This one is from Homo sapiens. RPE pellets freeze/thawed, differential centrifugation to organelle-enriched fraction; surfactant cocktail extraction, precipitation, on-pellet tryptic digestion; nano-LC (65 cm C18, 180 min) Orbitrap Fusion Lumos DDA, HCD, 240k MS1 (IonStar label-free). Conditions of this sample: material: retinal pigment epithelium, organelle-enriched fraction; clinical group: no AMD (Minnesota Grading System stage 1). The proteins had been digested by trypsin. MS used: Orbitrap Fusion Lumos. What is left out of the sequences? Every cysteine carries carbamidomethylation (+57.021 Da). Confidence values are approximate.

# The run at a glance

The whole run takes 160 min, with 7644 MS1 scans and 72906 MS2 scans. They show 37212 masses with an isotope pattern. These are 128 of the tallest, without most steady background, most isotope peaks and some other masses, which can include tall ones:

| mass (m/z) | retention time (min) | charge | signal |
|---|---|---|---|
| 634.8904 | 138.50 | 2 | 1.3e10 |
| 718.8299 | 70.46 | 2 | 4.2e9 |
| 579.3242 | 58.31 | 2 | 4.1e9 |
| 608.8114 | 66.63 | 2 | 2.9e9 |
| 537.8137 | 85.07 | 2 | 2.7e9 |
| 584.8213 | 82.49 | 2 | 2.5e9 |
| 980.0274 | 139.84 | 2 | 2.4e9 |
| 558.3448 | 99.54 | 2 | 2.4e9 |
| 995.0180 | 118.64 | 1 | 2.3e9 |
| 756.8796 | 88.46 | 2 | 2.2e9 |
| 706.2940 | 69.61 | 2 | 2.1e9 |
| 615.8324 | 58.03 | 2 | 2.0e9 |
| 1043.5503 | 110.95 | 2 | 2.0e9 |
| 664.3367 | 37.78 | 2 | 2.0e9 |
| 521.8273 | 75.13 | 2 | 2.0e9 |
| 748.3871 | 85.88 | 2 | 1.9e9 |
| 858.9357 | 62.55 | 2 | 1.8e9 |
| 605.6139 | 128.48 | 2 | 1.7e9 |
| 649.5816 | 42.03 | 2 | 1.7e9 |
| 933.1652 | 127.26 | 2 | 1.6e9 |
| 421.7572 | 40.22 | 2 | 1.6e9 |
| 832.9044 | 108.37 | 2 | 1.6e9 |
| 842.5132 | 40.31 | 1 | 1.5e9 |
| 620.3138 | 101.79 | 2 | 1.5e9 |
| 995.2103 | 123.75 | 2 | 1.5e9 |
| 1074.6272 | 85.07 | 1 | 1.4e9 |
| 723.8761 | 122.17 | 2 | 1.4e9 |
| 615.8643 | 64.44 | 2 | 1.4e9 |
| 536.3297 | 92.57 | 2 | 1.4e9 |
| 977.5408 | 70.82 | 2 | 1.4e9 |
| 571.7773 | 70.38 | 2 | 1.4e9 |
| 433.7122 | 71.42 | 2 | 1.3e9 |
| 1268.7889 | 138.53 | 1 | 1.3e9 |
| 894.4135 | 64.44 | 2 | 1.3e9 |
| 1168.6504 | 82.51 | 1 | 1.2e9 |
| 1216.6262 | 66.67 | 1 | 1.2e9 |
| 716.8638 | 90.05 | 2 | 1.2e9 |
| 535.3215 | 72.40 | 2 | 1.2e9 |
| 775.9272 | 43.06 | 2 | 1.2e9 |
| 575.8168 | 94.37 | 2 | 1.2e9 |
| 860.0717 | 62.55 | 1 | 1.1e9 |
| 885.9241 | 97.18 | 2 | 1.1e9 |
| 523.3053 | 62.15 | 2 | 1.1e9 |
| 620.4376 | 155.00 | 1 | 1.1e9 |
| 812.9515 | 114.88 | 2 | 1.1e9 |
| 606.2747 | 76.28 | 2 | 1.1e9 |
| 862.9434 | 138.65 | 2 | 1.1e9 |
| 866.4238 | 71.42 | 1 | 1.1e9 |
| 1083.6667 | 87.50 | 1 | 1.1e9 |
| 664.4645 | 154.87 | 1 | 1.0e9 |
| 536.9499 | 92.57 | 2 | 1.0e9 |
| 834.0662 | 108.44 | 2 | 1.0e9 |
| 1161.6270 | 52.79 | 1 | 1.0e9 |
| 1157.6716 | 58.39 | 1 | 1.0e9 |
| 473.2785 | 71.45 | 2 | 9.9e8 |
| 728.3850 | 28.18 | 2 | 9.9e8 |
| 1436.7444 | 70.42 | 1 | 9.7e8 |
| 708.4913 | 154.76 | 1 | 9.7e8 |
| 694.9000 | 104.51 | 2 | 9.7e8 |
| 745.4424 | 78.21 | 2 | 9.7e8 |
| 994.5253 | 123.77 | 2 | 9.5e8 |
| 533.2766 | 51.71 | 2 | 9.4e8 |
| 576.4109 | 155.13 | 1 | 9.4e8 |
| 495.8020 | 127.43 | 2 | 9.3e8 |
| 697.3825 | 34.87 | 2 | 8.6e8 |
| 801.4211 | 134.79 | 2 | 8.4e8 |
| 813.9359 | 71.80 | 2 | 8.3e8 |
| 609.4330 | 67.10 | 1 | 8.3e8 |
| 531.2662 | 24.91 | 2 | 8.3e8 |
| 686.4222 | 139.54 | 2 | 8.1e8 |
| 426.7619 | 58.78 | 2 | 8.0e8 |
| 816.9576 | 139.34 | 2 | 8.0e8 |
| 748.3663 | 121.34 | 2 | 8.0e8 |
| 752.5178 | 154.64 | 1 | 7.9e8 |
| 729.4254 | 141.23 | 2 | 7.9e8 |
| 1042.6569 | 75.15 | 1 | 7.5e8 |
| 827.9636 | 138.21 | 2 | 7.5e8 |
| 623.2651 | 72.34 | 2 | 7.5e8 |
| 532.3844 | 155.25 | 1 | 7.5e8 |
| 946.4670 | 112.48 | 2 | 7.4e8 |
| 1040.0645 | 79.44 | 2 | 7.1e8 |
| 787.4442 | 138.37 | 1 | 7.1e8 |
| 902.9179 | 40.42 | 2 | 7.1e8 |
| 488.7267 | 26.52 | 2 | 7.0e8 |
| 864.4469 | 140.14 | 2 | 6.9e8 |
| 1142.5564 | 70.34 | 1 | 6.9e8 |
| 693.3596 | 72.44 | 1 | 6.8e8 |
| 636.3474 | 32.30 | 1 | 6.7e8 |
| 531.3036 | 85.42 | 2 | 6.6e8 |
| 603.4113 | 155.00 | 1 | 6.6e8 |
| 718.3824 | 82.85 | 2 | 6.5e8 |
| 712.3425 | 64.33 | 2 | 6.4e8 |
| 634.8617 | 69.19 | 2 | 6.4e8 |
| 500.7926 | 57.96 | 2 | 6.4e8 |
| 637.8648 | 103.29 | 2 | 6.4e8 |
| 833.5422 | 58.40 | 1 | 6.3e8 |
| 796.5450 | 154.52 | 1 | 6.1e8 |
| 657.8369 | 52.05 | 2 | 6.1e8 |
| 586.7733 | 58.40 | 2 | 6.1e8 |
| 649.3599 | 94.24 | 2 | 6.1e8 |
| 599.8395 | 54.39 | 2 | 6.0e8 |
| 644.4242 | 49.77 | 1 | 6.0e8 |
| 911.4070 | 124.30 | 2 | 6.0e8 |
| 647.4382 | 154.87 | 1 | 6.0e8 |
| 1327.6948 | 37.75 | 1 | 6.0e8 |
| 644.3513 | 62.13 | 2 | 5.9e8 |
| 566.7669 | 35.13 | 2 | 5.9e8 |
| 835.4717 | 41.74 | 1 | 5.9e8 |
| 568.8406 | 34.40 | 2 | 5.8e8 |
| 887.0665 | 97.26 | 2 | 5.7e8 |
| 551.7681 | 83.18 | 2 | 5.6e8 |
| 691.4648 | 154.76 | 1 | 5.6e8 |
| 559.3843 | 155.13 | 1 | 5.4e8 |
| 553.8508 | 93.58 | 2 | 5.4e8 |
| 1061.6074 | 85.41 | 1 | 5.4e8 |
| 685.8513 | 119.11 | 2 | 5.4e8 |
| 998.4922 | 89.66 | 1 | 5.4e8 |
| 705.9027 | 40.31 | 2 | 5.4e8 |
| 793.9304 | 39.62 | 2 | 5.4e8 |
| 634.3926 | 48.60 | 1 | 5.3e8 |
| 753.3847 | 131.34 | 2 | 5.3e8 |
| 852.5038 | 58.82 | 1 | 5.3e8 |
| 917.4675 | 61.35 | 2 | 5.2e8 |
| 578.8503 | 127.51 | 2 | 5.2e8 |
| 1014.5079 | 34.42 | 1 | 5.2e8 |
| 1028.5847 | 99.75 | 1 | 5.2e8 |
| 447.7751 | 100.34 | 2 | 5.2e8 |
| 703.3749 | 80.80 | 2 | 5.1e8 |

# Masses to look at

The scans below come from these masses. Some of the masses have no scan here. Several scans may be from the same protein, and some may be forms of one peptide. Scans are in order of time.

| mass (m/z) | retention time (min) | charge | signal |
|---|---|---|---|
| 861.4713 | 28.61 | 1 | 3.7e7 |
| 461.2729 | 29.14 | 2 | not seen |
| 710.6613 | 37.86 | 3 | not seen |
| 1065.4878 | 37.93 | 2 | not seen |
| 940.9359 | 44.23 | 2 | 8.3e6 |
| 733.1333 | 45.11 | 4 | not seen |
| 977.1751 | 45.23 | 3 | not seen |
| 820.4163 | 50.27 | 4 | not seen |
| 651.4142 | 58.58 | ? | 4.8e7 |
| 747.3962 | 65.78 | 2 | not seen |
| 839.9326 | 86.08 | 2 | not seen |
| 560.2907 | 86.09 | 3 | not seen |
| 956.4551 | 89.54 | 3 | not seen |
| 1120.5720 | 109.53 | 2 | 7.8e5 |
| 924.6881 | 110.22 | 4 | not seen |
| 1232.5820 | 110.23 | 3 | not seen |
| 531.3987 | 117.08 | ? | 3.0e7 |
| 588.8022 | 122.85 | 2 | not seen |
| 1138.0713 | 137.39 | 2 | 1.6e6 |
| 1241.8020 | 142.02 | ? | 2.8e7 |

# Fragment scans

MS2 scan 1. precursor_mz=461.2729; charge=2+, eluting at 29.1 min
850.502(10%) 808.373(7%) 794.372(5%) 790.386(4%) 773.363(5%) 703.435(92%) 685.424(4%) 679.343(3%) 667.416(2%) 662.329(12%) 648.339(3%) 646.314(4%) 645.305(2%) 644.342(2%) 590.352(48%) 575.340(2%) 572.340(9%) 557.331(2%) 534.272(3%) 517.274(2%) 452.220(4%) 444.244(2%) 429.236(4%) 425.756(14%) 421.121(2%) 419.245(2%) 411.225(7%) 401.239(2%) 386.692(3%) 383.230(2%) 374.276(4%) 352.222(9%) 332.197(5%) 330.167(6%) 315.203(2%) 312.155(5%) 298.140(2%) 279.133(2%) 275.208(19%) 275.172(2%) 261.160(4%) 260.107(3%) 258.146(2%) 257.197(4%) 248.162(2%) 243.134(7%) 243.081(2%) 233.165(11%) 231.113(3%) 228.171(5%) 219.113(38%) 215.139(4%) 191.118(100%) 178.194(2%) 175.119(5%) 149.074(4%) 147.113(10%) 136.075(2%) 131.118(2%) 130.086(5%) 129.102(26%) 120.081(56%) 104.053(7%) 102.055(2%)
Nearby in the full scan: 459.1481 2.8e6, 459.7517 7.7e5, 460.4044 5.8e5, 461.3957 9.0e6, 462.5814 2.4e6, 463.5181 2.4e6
Interpretation: AFLESVKK
Reliability: 99%
Not ruled out: none found
From: Peripherin-2 (PRPH2, P23942)
Explained peaks:
ion	m/z
y1	147.113
y2	275.208
y3	374.276
y5	590.352
y6	703.435
y6++	352.222
y7	850.502
y7++	425.756
b2	219.113
b3	332.197
y1-H2O	129.102
y1-NH3	130.086
y2-H2O	257.197
y5-H2O	572.340
y6-H2O	685.424
a2	191.118
internal LE-CO	215.139
internal VK	228.171
internal FL-CO	233.165
internal LE	243.134
internal FL	261.160
internal LES-H2O	312.155
internal SVK	315.203
internal LES	330.167
internal LESV	429.236
internal ESVK	444.244
imm E	102.055
imm F	120.081
Another precursor seems to contribute: MQQDLMR (2+), giving y1 175.119, b2 260.107, y3 419.245, y4 534.272, y5 662.329, y6 790.386

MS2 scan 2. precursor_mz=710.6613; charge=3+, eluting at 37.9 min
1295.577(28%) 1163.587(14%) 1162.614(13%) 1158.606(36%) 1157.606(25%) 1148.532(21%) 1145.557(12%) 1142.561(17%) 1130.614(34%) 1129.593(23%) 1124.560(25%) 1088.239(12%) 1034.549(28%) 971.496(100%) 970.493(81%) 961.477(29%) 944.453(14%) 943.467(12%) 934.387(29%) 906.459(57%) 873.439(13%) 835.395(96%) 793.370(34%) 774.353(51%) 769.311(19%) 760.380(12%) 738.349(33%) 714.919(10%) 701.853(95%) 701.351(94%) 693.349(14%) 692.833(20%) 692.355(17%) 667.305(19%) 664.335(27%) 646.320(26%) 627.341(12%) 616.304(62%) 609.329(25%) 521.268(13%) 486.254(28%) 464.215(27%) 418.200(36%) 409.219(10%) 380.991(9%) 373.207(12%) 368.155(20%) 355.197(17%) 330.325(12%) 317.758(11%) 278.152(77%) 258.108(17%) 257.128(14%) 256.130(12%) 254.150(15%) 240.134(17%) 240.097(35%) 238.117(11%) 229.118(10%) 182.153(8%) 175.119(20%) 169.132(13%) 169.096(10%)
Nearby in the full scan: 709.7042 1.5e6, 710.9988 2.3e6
Interpretation: VDQALHTQTDADPAEEYAR
Reliability: 90%
Not ruled out: none found
From: Thimet oligopeptidase (THOP1, P52888)
Explained peaks:
ion	m/z
y1	175.119
y3	409.219
y5	667.305
y6	738.349
y7	835.395
y7++	418.200
b6	664.335
b12	1295.577
Another precursor seems to contribute: GTLTLCPYHSDR (2+), giving b4 373.207, b6 646.320, y6 774.353, y7 934.387

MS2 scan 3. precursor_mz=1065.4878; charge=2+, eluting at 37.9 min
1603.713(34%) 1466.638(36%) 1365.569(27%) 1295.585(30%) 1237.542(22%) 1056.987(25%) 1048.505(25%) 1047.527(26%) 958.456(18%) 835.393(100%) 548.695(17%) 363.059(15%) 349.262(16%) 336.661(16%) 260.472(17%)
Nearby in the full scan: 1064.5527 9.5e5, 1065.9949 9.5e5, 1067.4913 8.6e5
Interpretation: VDQALHTQTDADPAEEYAR
Reliability: 90%
Not ruled out: none found
From: Thimet oligopeptidase (THOP1, P52888)
Explained peaks:
ion	m/z
y7	835.393
y11	1237.542
y12	1365.569
y13	1466.638
y14	1603.713
y17++	958.456
b12	1295.585
p-NH3++	1056.987

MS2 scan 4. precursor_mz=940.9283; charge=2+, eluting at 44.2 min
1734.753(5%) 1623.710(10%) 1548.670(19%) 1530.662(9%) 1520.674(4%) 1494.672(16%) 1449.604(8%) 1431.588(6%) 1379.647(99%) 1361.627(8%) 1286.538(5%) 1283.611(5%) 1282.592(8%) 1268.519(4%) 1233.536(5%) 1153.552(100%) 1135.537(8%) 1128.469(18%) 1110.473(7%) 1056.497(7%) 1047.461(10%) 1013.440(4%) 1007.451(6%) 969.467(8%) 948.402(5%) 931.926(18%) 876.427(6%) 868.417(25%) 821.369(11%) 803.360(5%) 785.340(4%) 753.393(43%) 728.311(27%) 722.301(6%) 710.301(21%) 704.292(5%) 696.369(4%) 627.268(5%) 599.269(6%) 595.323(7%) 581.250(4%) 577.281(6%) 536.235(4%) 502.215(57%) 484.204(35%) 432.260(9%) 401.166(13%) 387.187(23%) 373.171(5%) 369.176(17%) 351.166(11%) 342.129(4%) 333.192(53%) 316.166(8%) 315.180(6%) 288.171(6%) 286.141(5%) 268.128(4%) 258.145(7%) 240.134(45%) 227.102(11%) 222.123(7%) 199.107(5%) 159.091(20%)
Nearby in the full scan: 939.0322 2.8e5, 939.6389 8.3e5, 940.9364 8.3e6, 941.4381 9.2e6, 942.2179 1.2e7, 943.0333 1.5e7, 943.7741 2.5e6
Interpretation: EKEDPEPSTDGTYVWK
Reliability: 99%
Not ruled out: none found
From: Prenylcysteine oxidase 1 (PCYOX1, Q9UHG3)
Explained peaks:
ion	m/z
y2	333.192
y3	432.260
y4	595.323
y5	696.369
y6	753.393
y7	868.417
y8	969.467
y9	1056.497
y10	1153.552
y10++	577.281
y11	1282.592
y12	1379.647
y13	1494.672
y14	1623.710
b2	258.145
b3	387.187
b4	502.215
b5	599.269
b6	728.311
b9	1013.440
b10	1128.469
b12	1286.538
b13	1449.604
b14	1548.670
b15	1734.753
y2-H2O	315.180
y2-NH3	316.166
y10-H2O	1135.537
y12-H2O	1361.627
y14-H2O++	803.360
b2-H2O	240.134
b3-H2O	369.176
b4-H2O	484.204
b5-H2O	581.250
b6-H2O	710.301
b12-H2O	1268.519
b13-H2O	1431.588
b14-H2O	1530.662
a14	1520.674
p-H2O++	931.926
internal PE-CO	199.107
internal PE	227.102
internal PST-H2O	268.128
internal PST	286.141
internal EDP	342.129
internal KED	373.171
internal PSTD	401.166
imm W	159.091

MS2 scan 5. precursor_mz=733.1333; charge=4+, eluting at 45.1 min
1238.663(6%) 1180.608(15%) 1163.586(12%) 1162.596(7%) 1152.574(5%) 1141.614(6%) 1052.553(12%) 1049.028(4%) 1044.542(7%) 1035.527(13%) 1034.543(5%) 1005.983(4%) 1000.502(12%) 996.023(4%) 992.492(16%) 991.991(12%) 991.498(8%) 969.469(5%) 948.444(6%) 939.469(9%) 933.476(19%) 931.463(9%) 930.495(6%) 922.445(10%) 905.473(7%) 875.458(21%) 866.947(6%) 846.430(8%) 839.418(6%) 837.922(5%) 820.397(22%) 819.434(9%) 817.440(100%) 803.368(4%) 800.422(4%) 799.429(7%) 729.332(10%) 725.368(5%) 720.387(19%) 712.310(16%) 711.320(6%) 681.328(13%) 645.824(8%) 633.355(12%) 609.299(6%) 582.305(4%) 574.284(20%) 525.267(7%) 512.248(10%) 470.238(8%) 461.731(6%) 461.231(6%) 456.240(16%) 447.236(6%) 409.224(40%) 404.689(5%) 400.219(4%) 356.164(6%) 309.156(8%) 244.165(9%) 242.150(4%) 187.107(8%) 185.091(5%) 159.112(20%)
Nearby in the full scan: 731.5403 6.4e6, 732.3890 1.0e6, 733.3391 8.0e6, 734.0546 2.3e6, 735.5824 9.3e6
Interpretation: QTFTHNPLLQPGKDNPPNIPSSSSKPK
Reliability: 90%
Not ruled out: none found
From: Mitochondrial inner membrane protein OXA1L (OXA1L, Q15070)
Explained peaks:
ion	m/z
y2	244.165
y6	633.355
y7	720.387
y8	817.440
y8++	409.224
y11	1141.614
y12	1238.663
y17++	875.458
y19++	996.023
b6	729.332
b8	939.469
b8++	470.238
b9	1052.553
b10	1180.608
b15++	846.430
b18++	1000.502
y8-H2O	799.429
y8-NH3	800.422
y8-H2O++	400.219
y14-H2O++	725.368
y17-NH3++	866.947
b6-H2O	711.320
b6-NH3	712.310
b6-H2O++	356.164
b7-H2O++	404.689
b8-NH3	922.445
b8-H2O++	461.231
b9-H2O	1034.543
b9-NH3	1035.527
b10-H2O	1162.596
b10-NH3	1163.586
b15-NH3++	837.922
b18-H2O++	991.498
b18-NH3++	991.991
internal PS	185.091
internal LQ	242.150
internal NPP	309.156
internal PGKDN	512.248
internal PSSSSK	574.284
internal PGKDNP	609.299
b8-H2O++ iso1	461.731
b18-NH3++ iso1	992.492

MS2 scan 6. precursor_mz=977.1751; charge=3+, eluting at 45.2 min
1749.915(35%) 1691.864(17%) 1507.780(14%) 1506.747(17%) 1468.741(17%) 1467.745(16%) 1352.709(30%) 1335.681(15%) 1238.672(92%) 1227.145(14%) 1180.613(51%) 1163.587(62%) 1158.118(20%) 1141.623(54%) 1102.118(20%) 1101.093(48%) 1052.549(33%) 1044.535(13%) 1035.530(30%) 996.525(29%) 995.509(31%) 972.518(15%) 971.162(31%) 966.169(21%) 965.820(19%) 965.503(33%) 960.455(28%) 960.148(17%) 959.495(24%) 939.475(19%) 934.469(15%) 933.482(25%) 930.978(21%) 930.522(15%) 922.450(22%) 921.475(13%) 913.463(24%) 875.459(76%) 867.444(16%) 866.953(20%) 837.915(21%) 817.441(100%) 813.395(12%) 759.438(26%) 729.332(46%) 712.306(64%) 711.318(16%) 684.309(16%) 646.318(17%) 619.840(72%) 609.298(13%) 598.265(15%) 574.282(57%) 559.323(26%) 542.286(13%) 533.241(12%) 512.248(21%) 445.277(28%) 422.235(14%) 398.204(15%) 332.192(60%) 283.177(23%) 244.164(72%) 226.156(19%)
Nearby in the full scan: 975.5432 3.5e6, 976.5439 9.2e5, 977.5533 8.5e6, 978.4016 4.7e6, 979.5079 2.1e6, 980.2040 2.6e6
Same neutral mass as scan 5, in a different charge state and at about the same time. Shared peaks include scan 5's b8, b9, b10, y2, y8, y11, y12 and y17++.
Interpretation: QTFTHNPLLQPGKDNPPNIPSSSSKPK
Reliability: 90%
Not ruled out: none found
From: Mitochondrial inner membrane protein OXA1L (OXA1L, Q15070)
Explained peaks:
ion	m/z
y2	244.164
y8	817.441
y9	930.522
y11	1141.623
y12	1238.672
y12++	619.840
y13	1352.709
y14	1467.745
y17	1749.915
y17++	875.459
y21++	1101.093
y22++	1158.118
b6	729.332
b8	939.475
b9	1052.549
b10	1180.613
b15	1691.864
y2-H2O	226.156
y13-NH3	1335.681
y17-NH3++	866.953
y18-NH3++	930.978
b5-NH3	598.265
b6-H2O	711.318
b6-NH3	712.306
b8-NH3	922.450
b9-NH3	1035.530
b10-NH3	1163.587
b15-NH3++	837.915
b17-H2O++	934.469
p-H2O+++	971.162
internal PGK	283.177
internal PGKD	398.204
internal PGKDN	512.248
internal PSSSSK	574.282
internal PGKDNP	609.298
y14 iso1	1468.741

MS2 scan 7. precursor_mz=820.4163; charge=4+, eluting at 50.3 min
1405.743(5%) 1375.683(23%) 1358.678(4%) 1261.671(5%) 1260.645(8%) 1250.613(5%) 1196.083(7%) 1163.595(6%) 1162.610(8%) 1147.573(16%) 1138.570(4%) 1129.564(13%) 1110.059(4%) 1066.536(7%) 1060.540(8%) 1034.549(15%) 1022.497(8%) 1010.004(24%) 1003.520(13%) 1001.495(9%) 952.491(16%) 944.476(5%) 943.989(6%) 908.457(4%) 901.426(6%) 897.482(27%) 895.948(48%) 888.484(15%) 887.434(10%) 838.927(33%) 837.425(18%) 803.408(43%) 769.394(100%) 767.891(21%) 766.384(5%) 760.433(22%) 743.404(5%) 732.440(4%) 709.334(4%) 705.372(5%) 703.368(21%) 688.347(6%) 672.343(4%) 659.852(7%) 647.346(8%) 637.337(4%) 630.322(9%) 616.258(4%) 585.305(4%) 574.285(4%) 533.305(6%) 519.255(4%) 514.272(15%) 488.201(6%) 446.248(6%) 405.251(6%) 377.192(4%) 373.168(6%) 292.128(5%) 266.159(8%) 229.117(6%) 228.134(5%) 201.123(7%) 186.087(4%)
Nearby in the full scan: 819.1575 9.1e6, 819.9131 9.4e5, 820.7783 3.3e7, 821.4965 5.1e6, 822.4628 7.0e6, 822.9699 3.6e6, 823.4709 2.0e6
Interpretation: KIYQNIQDGSLDLNAAESGVQHKPSAPQGGR
Reliability: 99%
Not ruled out: none found
From: Ras-related protein Rab-14 (RAB14, P61106)
Explained peaks:
ion	m/z
y5	514.272
y6	585.305
y7	672.343
y8	769.394
y9	897.482
y10	1034.549
y11	1162.610
y12	1261.671
y13++	659.852
y14	1405.743
y14++	703.368
y15++	767.891
y16++	803.408
y17++	838.927
y18++	895.948
y19++	952.491
y20++	1010.004
y21++	1066.536
y22++	1110.059
y23++	1138.570
y24++	1196.083
b3	405.251
b4	533.305
b5	647.346
b6	760.433
b7	888.484
b8	1003.520
b9	1060.540
b10	1147.573
b10++	574.285
b11	1260.645
b12	1375.683
b12++	688.347
b15++	837.425
y18-NH3++	887.434
y20-NH3++	1001.495
b5-NH3	630.322
b6-NH3	743.404
b10-H2O	1129.564
a6	732.440
internal NA	186.087
internal SL	201.123
internal NI	228.134
internal LD	229.117
internal HK	266.159
internal YQ	292.128
internal DGSL	373.168
internal IYQN	519.255

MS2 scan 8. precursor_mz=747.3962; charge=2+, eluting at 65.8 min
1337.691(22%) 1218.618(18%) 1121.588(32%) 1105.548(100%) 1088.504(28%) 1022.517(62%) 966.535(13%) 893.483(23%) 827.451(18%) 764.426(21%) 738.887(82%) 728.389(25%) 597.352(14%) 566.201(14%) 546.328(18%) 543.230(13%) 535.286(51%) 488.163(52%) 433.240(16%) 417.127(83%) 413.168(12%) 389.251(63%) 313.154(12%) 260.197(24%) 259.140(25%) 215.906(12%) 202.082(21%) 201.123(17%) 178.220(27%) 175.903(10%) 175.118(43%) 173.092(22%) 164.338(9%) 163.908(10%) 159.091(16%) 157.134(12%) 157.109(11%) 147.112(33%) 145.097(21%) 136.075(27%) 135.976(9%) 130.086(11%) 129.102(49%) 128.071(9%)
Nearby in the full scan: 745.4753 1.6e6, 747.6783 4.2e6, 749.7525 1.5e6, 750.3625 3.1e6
Interpretation: RGAAGALMVYDITR
Reliability: 99%
Not ruled out: none found
From: Ras-related protein Rab-14 (RAB14, P61106)
Explained peaks:
ion	m/z
y1	175.118
y3	389.251
y13	1337.691
b7	597.352
b8	728.389
b9	827.451
b11	1105.548
b12	1218.618
y1-H2O	157.109
y2-NH3	259.140
b11-NH3	1088.504
p-NH3++	738.887
imm Y	136.075

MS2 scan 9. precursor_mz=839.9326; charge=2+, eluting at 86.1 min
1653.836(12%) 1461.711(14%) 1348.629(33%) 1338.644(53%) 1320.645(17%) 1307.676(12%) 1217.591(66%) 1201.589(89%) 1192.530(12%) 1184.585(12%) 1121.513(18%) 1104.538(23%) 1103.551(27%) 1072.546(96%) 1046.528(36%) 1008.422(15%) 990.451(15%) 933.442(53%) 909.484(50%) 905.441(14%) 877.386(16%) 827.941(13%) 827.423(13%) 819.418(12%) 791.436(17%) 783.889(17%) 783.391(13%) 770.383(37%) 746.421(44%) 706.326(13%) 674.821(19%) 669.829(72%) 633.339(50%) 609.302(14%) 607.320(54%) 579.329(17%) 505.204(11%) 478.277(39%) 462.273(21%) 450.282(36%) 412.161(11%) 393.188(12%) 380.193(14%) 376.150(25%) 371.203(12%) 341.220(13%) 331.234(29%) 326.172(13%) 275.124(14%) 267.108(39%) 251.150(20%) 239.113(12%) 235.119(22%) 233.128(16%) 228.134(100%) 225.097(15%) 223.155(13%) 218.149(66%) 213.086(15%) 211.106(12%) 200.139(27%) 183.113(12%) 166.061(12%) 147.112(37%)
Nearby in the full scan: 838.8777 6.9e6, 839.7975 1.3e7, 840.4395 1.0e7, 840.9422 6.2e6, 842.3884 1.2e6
Interpretation: INIHEYYLGNMLAK
Reliability: 99%
Not ruled out: none found
From: Endoplasmic reticulum lectin 1 (ERLEC1, Q96DZ1)
Explained peaks:
ion	m/z
y1	147.112
y2	218.149
y3	331.234
y4	462.273
y6	633.339
y7	746.421
y8	909.484
y9	1072.546
y10	1201.589
y11	1338.644
y11++	669.829
y13++	783.391
b2	228.134
b3	341.220
b4	478.277
b5	607.320
b6	770.383
b7	933.442
b8	1046.528
b9	1103.551
b10	1217.591
b10++	609.302
b11	1348.629
b11++	674.821
b12	1461.711
y11-H2O	1320.645
b2-NH3	211.106
a2	200.139
a4	450.282
internal IH-CO	223.155
internal HE-CO	239.113
internal IH	251.150
internal HE	267.108
internal IHE	380.193
y13++ iso1	783.889

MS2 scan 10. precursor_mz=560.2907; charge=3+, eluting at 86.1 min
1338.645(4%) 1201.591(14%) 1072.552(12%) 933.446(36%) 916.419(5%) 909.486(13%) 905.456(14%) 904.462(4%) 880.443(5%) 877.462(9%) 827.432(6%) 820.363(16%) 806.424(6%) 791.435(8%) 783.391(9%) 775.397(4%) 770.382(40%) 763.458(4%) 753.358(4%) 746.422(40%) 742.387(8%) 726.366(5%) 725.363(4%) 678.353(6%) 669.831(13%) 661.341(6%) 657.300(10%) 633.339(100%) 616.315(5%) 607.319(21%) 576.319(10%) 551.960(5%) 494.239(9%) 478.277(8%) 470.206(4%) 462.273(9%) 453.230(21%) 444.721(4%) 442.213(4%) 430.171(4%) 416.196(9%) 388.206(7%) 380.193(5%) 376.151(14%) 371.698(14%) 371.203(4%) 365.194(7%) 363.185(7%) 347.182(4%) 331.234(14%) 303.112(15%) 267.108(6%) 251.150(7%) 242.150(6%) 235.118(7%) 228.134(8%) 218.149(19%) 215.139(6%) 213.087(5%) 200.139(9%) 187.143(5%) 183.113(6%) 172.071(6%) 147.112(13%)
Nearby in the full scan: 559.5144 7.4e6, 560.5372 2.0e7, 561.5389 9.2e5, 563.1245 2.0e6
Same neutral mass as scan 9, in a different charge state and at about the same time. Shared peaks include scan 9's y6, y7, y8, y9, y10, y11, y11++ and y13++.
Interpretation: INIHEYYLGNMLAK
Reliability: 99%
Not ruled out: none found
From: Endoplasmic reticulum lectin 1 (ERLEC1, Q96DZ1)
Explained peaks:
ion	m/z
y1	147.112
y2	218.149
y3	331.234
y4	462.273
y5	576.319
y6	633.339
y7	746.422
y8	909.486
y9	1072.552
y10	1201.591
y11	1338.645
y11++	669.831
y12++	726.366
y13++	783.391
b2	228.134
b4	478.277
b5	607.319
b6	770.382
b7	933.446
y6-NH3	616.315
b6-NH3	753.358
b7-NH3	916.419
a2	200.139
a6	742.387
a7	905.456
internal GN	172.071
internal IH	251.150
internal HE	267.108
internal GNM	303.112
internal NIH	365.194
internal IHE	380.193
internal LGNM	416.196
internal HEY	430.171
internal NIHE	494.239

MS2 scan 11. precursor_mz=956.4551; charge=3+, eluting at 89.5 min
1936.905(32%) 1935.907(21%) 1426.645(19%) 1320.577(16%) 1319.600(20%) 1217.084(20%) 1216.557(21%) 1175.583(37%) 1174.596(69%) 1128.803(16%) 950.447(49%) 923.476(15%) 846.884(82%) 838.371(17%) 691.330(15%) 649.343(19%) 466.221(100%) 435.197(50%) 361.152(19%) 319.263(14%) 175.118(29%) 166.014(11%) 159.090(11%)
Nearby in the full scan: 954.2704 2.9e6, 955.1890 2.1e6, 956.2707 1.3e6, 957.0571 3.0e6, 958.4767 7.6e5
Interpretation: unidentified

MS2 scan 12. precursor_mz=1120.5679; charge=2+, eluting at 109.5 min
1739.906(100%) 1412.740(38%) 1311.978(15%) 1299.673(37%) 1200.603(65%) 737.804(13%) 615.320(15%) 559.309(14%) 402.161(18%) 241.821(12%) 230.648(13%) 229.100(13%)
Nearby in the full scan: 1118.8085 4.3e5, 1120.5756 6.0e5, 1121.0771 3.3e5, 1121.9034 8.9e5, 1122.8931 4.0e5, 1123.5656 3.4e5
Interpretation: NASEVPMVLVGTQDAISAANPR
Reliability: 90%
Not ruled out: none found
From: Arf-GAP with GTPase, ANK repeat and PH domain-containing protein 3 (AGAP3, Q96P47)
Explained peaks:
ion	m/z
y6	615.320
y12	1200.603
y13	1299.673
y14	1412.740
y17	1739.906
b4	402.161
internal PM	229.100

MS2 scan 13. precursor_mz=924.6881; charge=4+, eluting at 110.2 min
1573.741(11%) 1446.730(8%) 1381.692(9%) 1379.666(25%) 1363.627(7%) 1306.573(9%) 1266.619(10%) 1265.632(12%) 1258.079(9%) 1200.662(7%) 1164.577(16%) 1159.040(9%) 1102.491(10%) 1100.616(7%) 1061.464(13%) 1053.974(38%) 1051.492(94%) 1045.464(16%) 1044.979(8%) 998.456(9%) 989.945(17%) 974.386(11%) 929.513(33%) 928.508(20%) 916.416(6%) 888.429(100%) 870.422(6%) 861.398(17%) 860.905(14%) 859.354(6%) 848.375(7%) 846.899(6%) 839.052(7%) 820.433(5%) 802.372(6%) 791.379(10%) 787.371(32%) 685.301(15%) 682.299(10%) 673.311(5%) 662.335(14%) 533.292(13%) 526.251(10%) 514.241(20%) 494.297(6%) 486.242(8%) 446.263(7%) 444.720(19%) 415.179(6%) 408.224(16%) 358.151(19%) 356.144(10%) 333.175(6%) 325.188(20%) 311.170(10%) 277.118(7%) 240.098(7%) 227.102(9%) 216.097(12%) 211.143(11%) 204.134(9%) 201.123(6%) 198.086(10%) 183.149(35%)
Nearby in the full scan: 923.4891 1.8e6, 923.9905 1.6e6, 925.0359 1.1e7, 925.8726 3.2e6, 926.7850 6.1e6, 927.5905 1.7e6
Interpretation: YGHGVSEEDKGFGPIFEEQPINTIYPEESLEGK
Reliability: 99%
Not ruled out: none found
From: Contactin-1 (CNTN1, Q12860)
Explained peaks:
ion	m/z
y2	204.134
y3	333.175
y4	446.263
y5	533.292
y6	662.335
y7	791.379
y8	888.429
y8++	444.720
y9	1051.492
y9++	526.251
y10	1164.577
y11	1265.632
y12	1379.666
b3	358.151
b4	415.179
b5	514.241
b8	859.354
b9	974.386
b10	1102.491
b12	1306.573
b13++	682.299
b15	1573.741
b15++	787.371
b16++	860.905
b18++	989.945
b19++	1053.974
b21++	1159.040
y8-H2O	870.422
b17-H2O++	916.416
b19-H2O++	1044.979
b19-NH3++	1045.464
b23-NH3++	1258.079
internal PI-CO	183.149
internal NT-H2O	198.086
internal SL	201.123
internal PI	211.143
internal NT	216.097
internal PE	227.102
internal FE	277.118
internal PIN	325.188
internal PEE	356.144
internal PEESLE	685.301

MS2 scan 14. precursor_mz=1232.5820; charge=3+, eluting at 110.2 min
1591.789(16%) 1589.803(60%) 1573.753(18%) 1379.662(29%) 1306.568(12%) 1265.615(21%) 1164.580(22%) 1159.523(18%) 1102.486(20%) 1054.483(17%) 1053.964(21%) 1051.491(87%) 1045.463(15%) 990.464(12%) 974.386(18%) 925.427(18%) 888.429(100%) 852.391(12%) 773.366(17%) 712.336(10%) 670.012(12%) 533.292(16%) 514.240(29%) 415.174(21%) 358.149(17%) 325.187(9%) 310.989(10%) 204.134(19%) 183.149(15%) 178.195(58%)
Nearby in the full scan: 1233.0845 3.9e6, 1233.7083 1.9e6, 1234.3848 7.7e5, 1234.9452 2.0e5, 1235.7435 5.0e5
Same neutral mass as scan 13, at another charge and at about the same time. Shared peaks include that scan's b19++, y2, y5, y8, y9, y10, y11 and y12.
Interpretation: YGHGVSEEDKGFGPIFEEQPINTIYPEESLEGK
Reliability: 99%
Not ruled out: none found
From: Contactin-1 (CNTN1, Q12860)
Explained peaks:
ion	m/z
y2	204.134
y5	533.292
y8	888.429
y9	1051.491
y10	1164.580
y11	1265.615
y12	1379.662
y14	1589.803
b3	358.149
b4	415.174
b5	514.240
b9	974.386
b10	1102.486
b12	1306.568
b15	1573.753
b17++	925.427
b19++	1053.964
y7-H2O	773.366
b16-NH3++	852.391
b19-NH3++	1045.463
internal PIN	325.187

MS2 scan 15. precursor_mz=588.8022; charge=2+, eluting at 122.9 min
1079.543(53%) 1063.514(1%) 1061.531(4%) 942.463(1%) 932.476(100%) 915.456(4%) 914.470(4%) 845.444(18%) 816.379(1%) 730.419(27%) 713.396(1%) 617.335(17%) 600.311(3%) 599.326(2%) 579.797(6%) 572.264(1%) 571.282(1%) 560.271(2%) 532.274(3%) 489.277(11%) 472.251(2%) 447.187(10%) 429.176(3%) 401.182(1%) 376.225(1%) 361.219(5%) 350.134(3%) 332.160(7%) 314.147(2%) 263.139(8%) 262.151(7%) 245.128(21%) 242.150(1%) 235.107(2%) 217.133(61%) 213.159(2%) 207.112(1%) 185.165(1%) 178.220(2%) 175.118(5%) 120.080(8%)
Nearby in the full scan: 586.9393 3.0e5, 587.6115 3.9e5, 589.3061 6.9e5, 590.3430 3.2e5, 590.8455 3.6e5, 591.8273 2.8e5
Interpretation: PFSDLQQVSR
Reliability: 99%
Not ruled out: none found
From: Ragulator complex protein LAMTOR1 (LAMTOR1, Q6IAA8)
Explained peaks:
ion	m/z
y1	175.118
y2	262.151
y3	361.219
y4	489.277
y5	617.335
y6	730.419
y7	845.444
y8	932.476
y9	1079.543
b2	245.128
b3	332.160
b4	447.187
b5	560.271
b7	816.379
b8	915.456
y4-NH3	472.251
y5-H2O	599.326
y5-NH3	600.311
y6-NH3	713.396
y8-H2O	914.470
y9-H2O	1061.531
b3-H2O	314.147
b4-H2O	429.176
a2	217.133
a5	532.274
p-H2O++	579.797
internal FS-CO	207.112
internal FS	235.107
internal LQ	242.150
internal FSD	350.134
imm F	120.080

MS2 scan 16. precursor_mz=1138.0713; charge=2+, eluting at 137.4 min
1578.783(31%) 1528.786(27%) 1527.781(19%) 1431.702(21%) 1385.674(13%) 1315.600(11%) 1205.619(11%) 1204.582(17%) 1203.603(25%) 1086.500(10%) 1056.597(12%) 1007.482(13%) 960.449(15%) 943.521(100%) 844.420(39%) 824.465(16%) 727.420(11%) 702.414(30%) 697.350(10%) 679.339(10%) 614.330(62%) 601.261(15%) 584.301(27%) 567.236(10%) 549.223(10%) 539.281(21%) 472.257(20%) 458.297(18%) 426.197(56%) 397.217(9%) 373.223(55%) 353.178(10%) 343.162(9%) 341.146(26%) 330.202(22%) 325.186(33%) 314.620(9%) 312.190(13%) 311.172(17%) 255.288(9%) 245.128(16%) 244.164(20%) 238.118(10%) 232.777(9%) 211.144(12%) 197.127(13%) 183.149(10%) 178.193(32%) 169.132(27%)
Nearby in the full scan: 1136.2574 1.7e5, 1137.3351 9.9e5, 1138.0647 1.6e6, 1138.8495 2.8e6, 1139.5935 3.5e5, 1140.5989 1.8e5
Interpretation: ASPVNDIFCQSLPGSPFKPLT
Reliability: 90%
Not ruled out: none found
From: Endoplasmic reticulum lectin 1 (ERLEC1, Q96DZ1)
Explained peaks:
ion	m/z
y3	330.202
y4	458.297
y6	702.414
y9	943.521
y10	1056.597
y13	1431.702
y14	1578.783
b7	697.350
b8	844.420
y3-H2O	312.190
b3-H2O	238.118
b6-NH3	567.236
b7-H2O	679.339
b12-NH3	1315.600
internal PVN	311.172
internal NDI	343.162
internal PFK	373.223
internal PVND	426.197
internal PVNDI	539.281
internal PGSPFK	614.330

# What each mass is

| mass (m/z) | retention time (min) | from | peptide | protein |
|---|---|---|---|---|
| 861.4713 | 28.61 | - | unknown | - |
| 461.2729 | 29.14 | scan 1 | AFLESVKK | PRPH2 |
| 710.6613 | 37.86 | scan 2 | VDQALHTQTDADPAEEYAR | THOP1 |
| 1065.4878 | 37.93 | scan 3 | VDQALHTQTDADPAEEYAR | THOP1 |
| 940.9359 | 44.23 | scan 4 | EKEDPEPSTDGTYVWK | PCYOX1 |
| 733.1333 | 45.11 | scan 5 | QTFTHNPLLQPGKDNPPNIPSSSSKPK | OXA1L |
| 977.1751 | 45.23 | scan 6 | QTFTHNPLLQPGKDNPPNIPSSSSKPK | OXA1L |
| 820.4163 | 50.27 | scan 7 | KIYQNIQDGSLDLNAAESGVQHKPSAPQGGR | RAB14 |
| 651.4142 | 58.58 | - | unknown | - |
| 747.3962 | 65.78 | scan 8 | RGAAGALMVYDITR | RAB14 |
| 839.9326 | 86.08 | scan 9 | INIHEYYLGNMLAK | ERLEC1 |
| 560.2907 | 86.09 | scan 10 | INIHEYYLGNMLAK | ERLEC1 |
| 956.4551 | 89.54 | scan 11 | unknown | - |
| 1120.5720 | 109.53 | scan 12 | NASEVPMVLVGTQDAISAANPR | AGAP3 |
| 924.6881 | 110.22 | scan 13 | YGHGVSEEDKGFGPIFEEQPINTIYPEESLEGK | CNTN1 |
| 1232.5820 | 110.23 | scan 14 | YGHGVSEEDKGFGPIFEEQPINTIYPEESLEGK | CNTN1 |
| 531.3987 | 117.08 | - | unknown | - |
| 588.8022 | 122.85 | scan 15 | PFSDLQQVSR | LAMTOR1 |
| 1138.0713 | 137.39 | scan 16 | ASPVNDIFCQSLPGSPFKPLT | ERLEC1 |
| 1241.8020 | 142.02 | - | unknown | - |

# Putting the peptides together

- Scans 7 and 8: 2 peptides of Ras-related protein Rab-14 (RAB14, P61106). These scans cover residues 82-95 and 171-201 of its 215 residues.
- Scans 9, 10 and 16: 2 peptides of Endoplasmic reticulum lectin 1 (ERLEC1, Q96DZ1). These scans cover residues 144-157 and 253-273 of its 483 residues.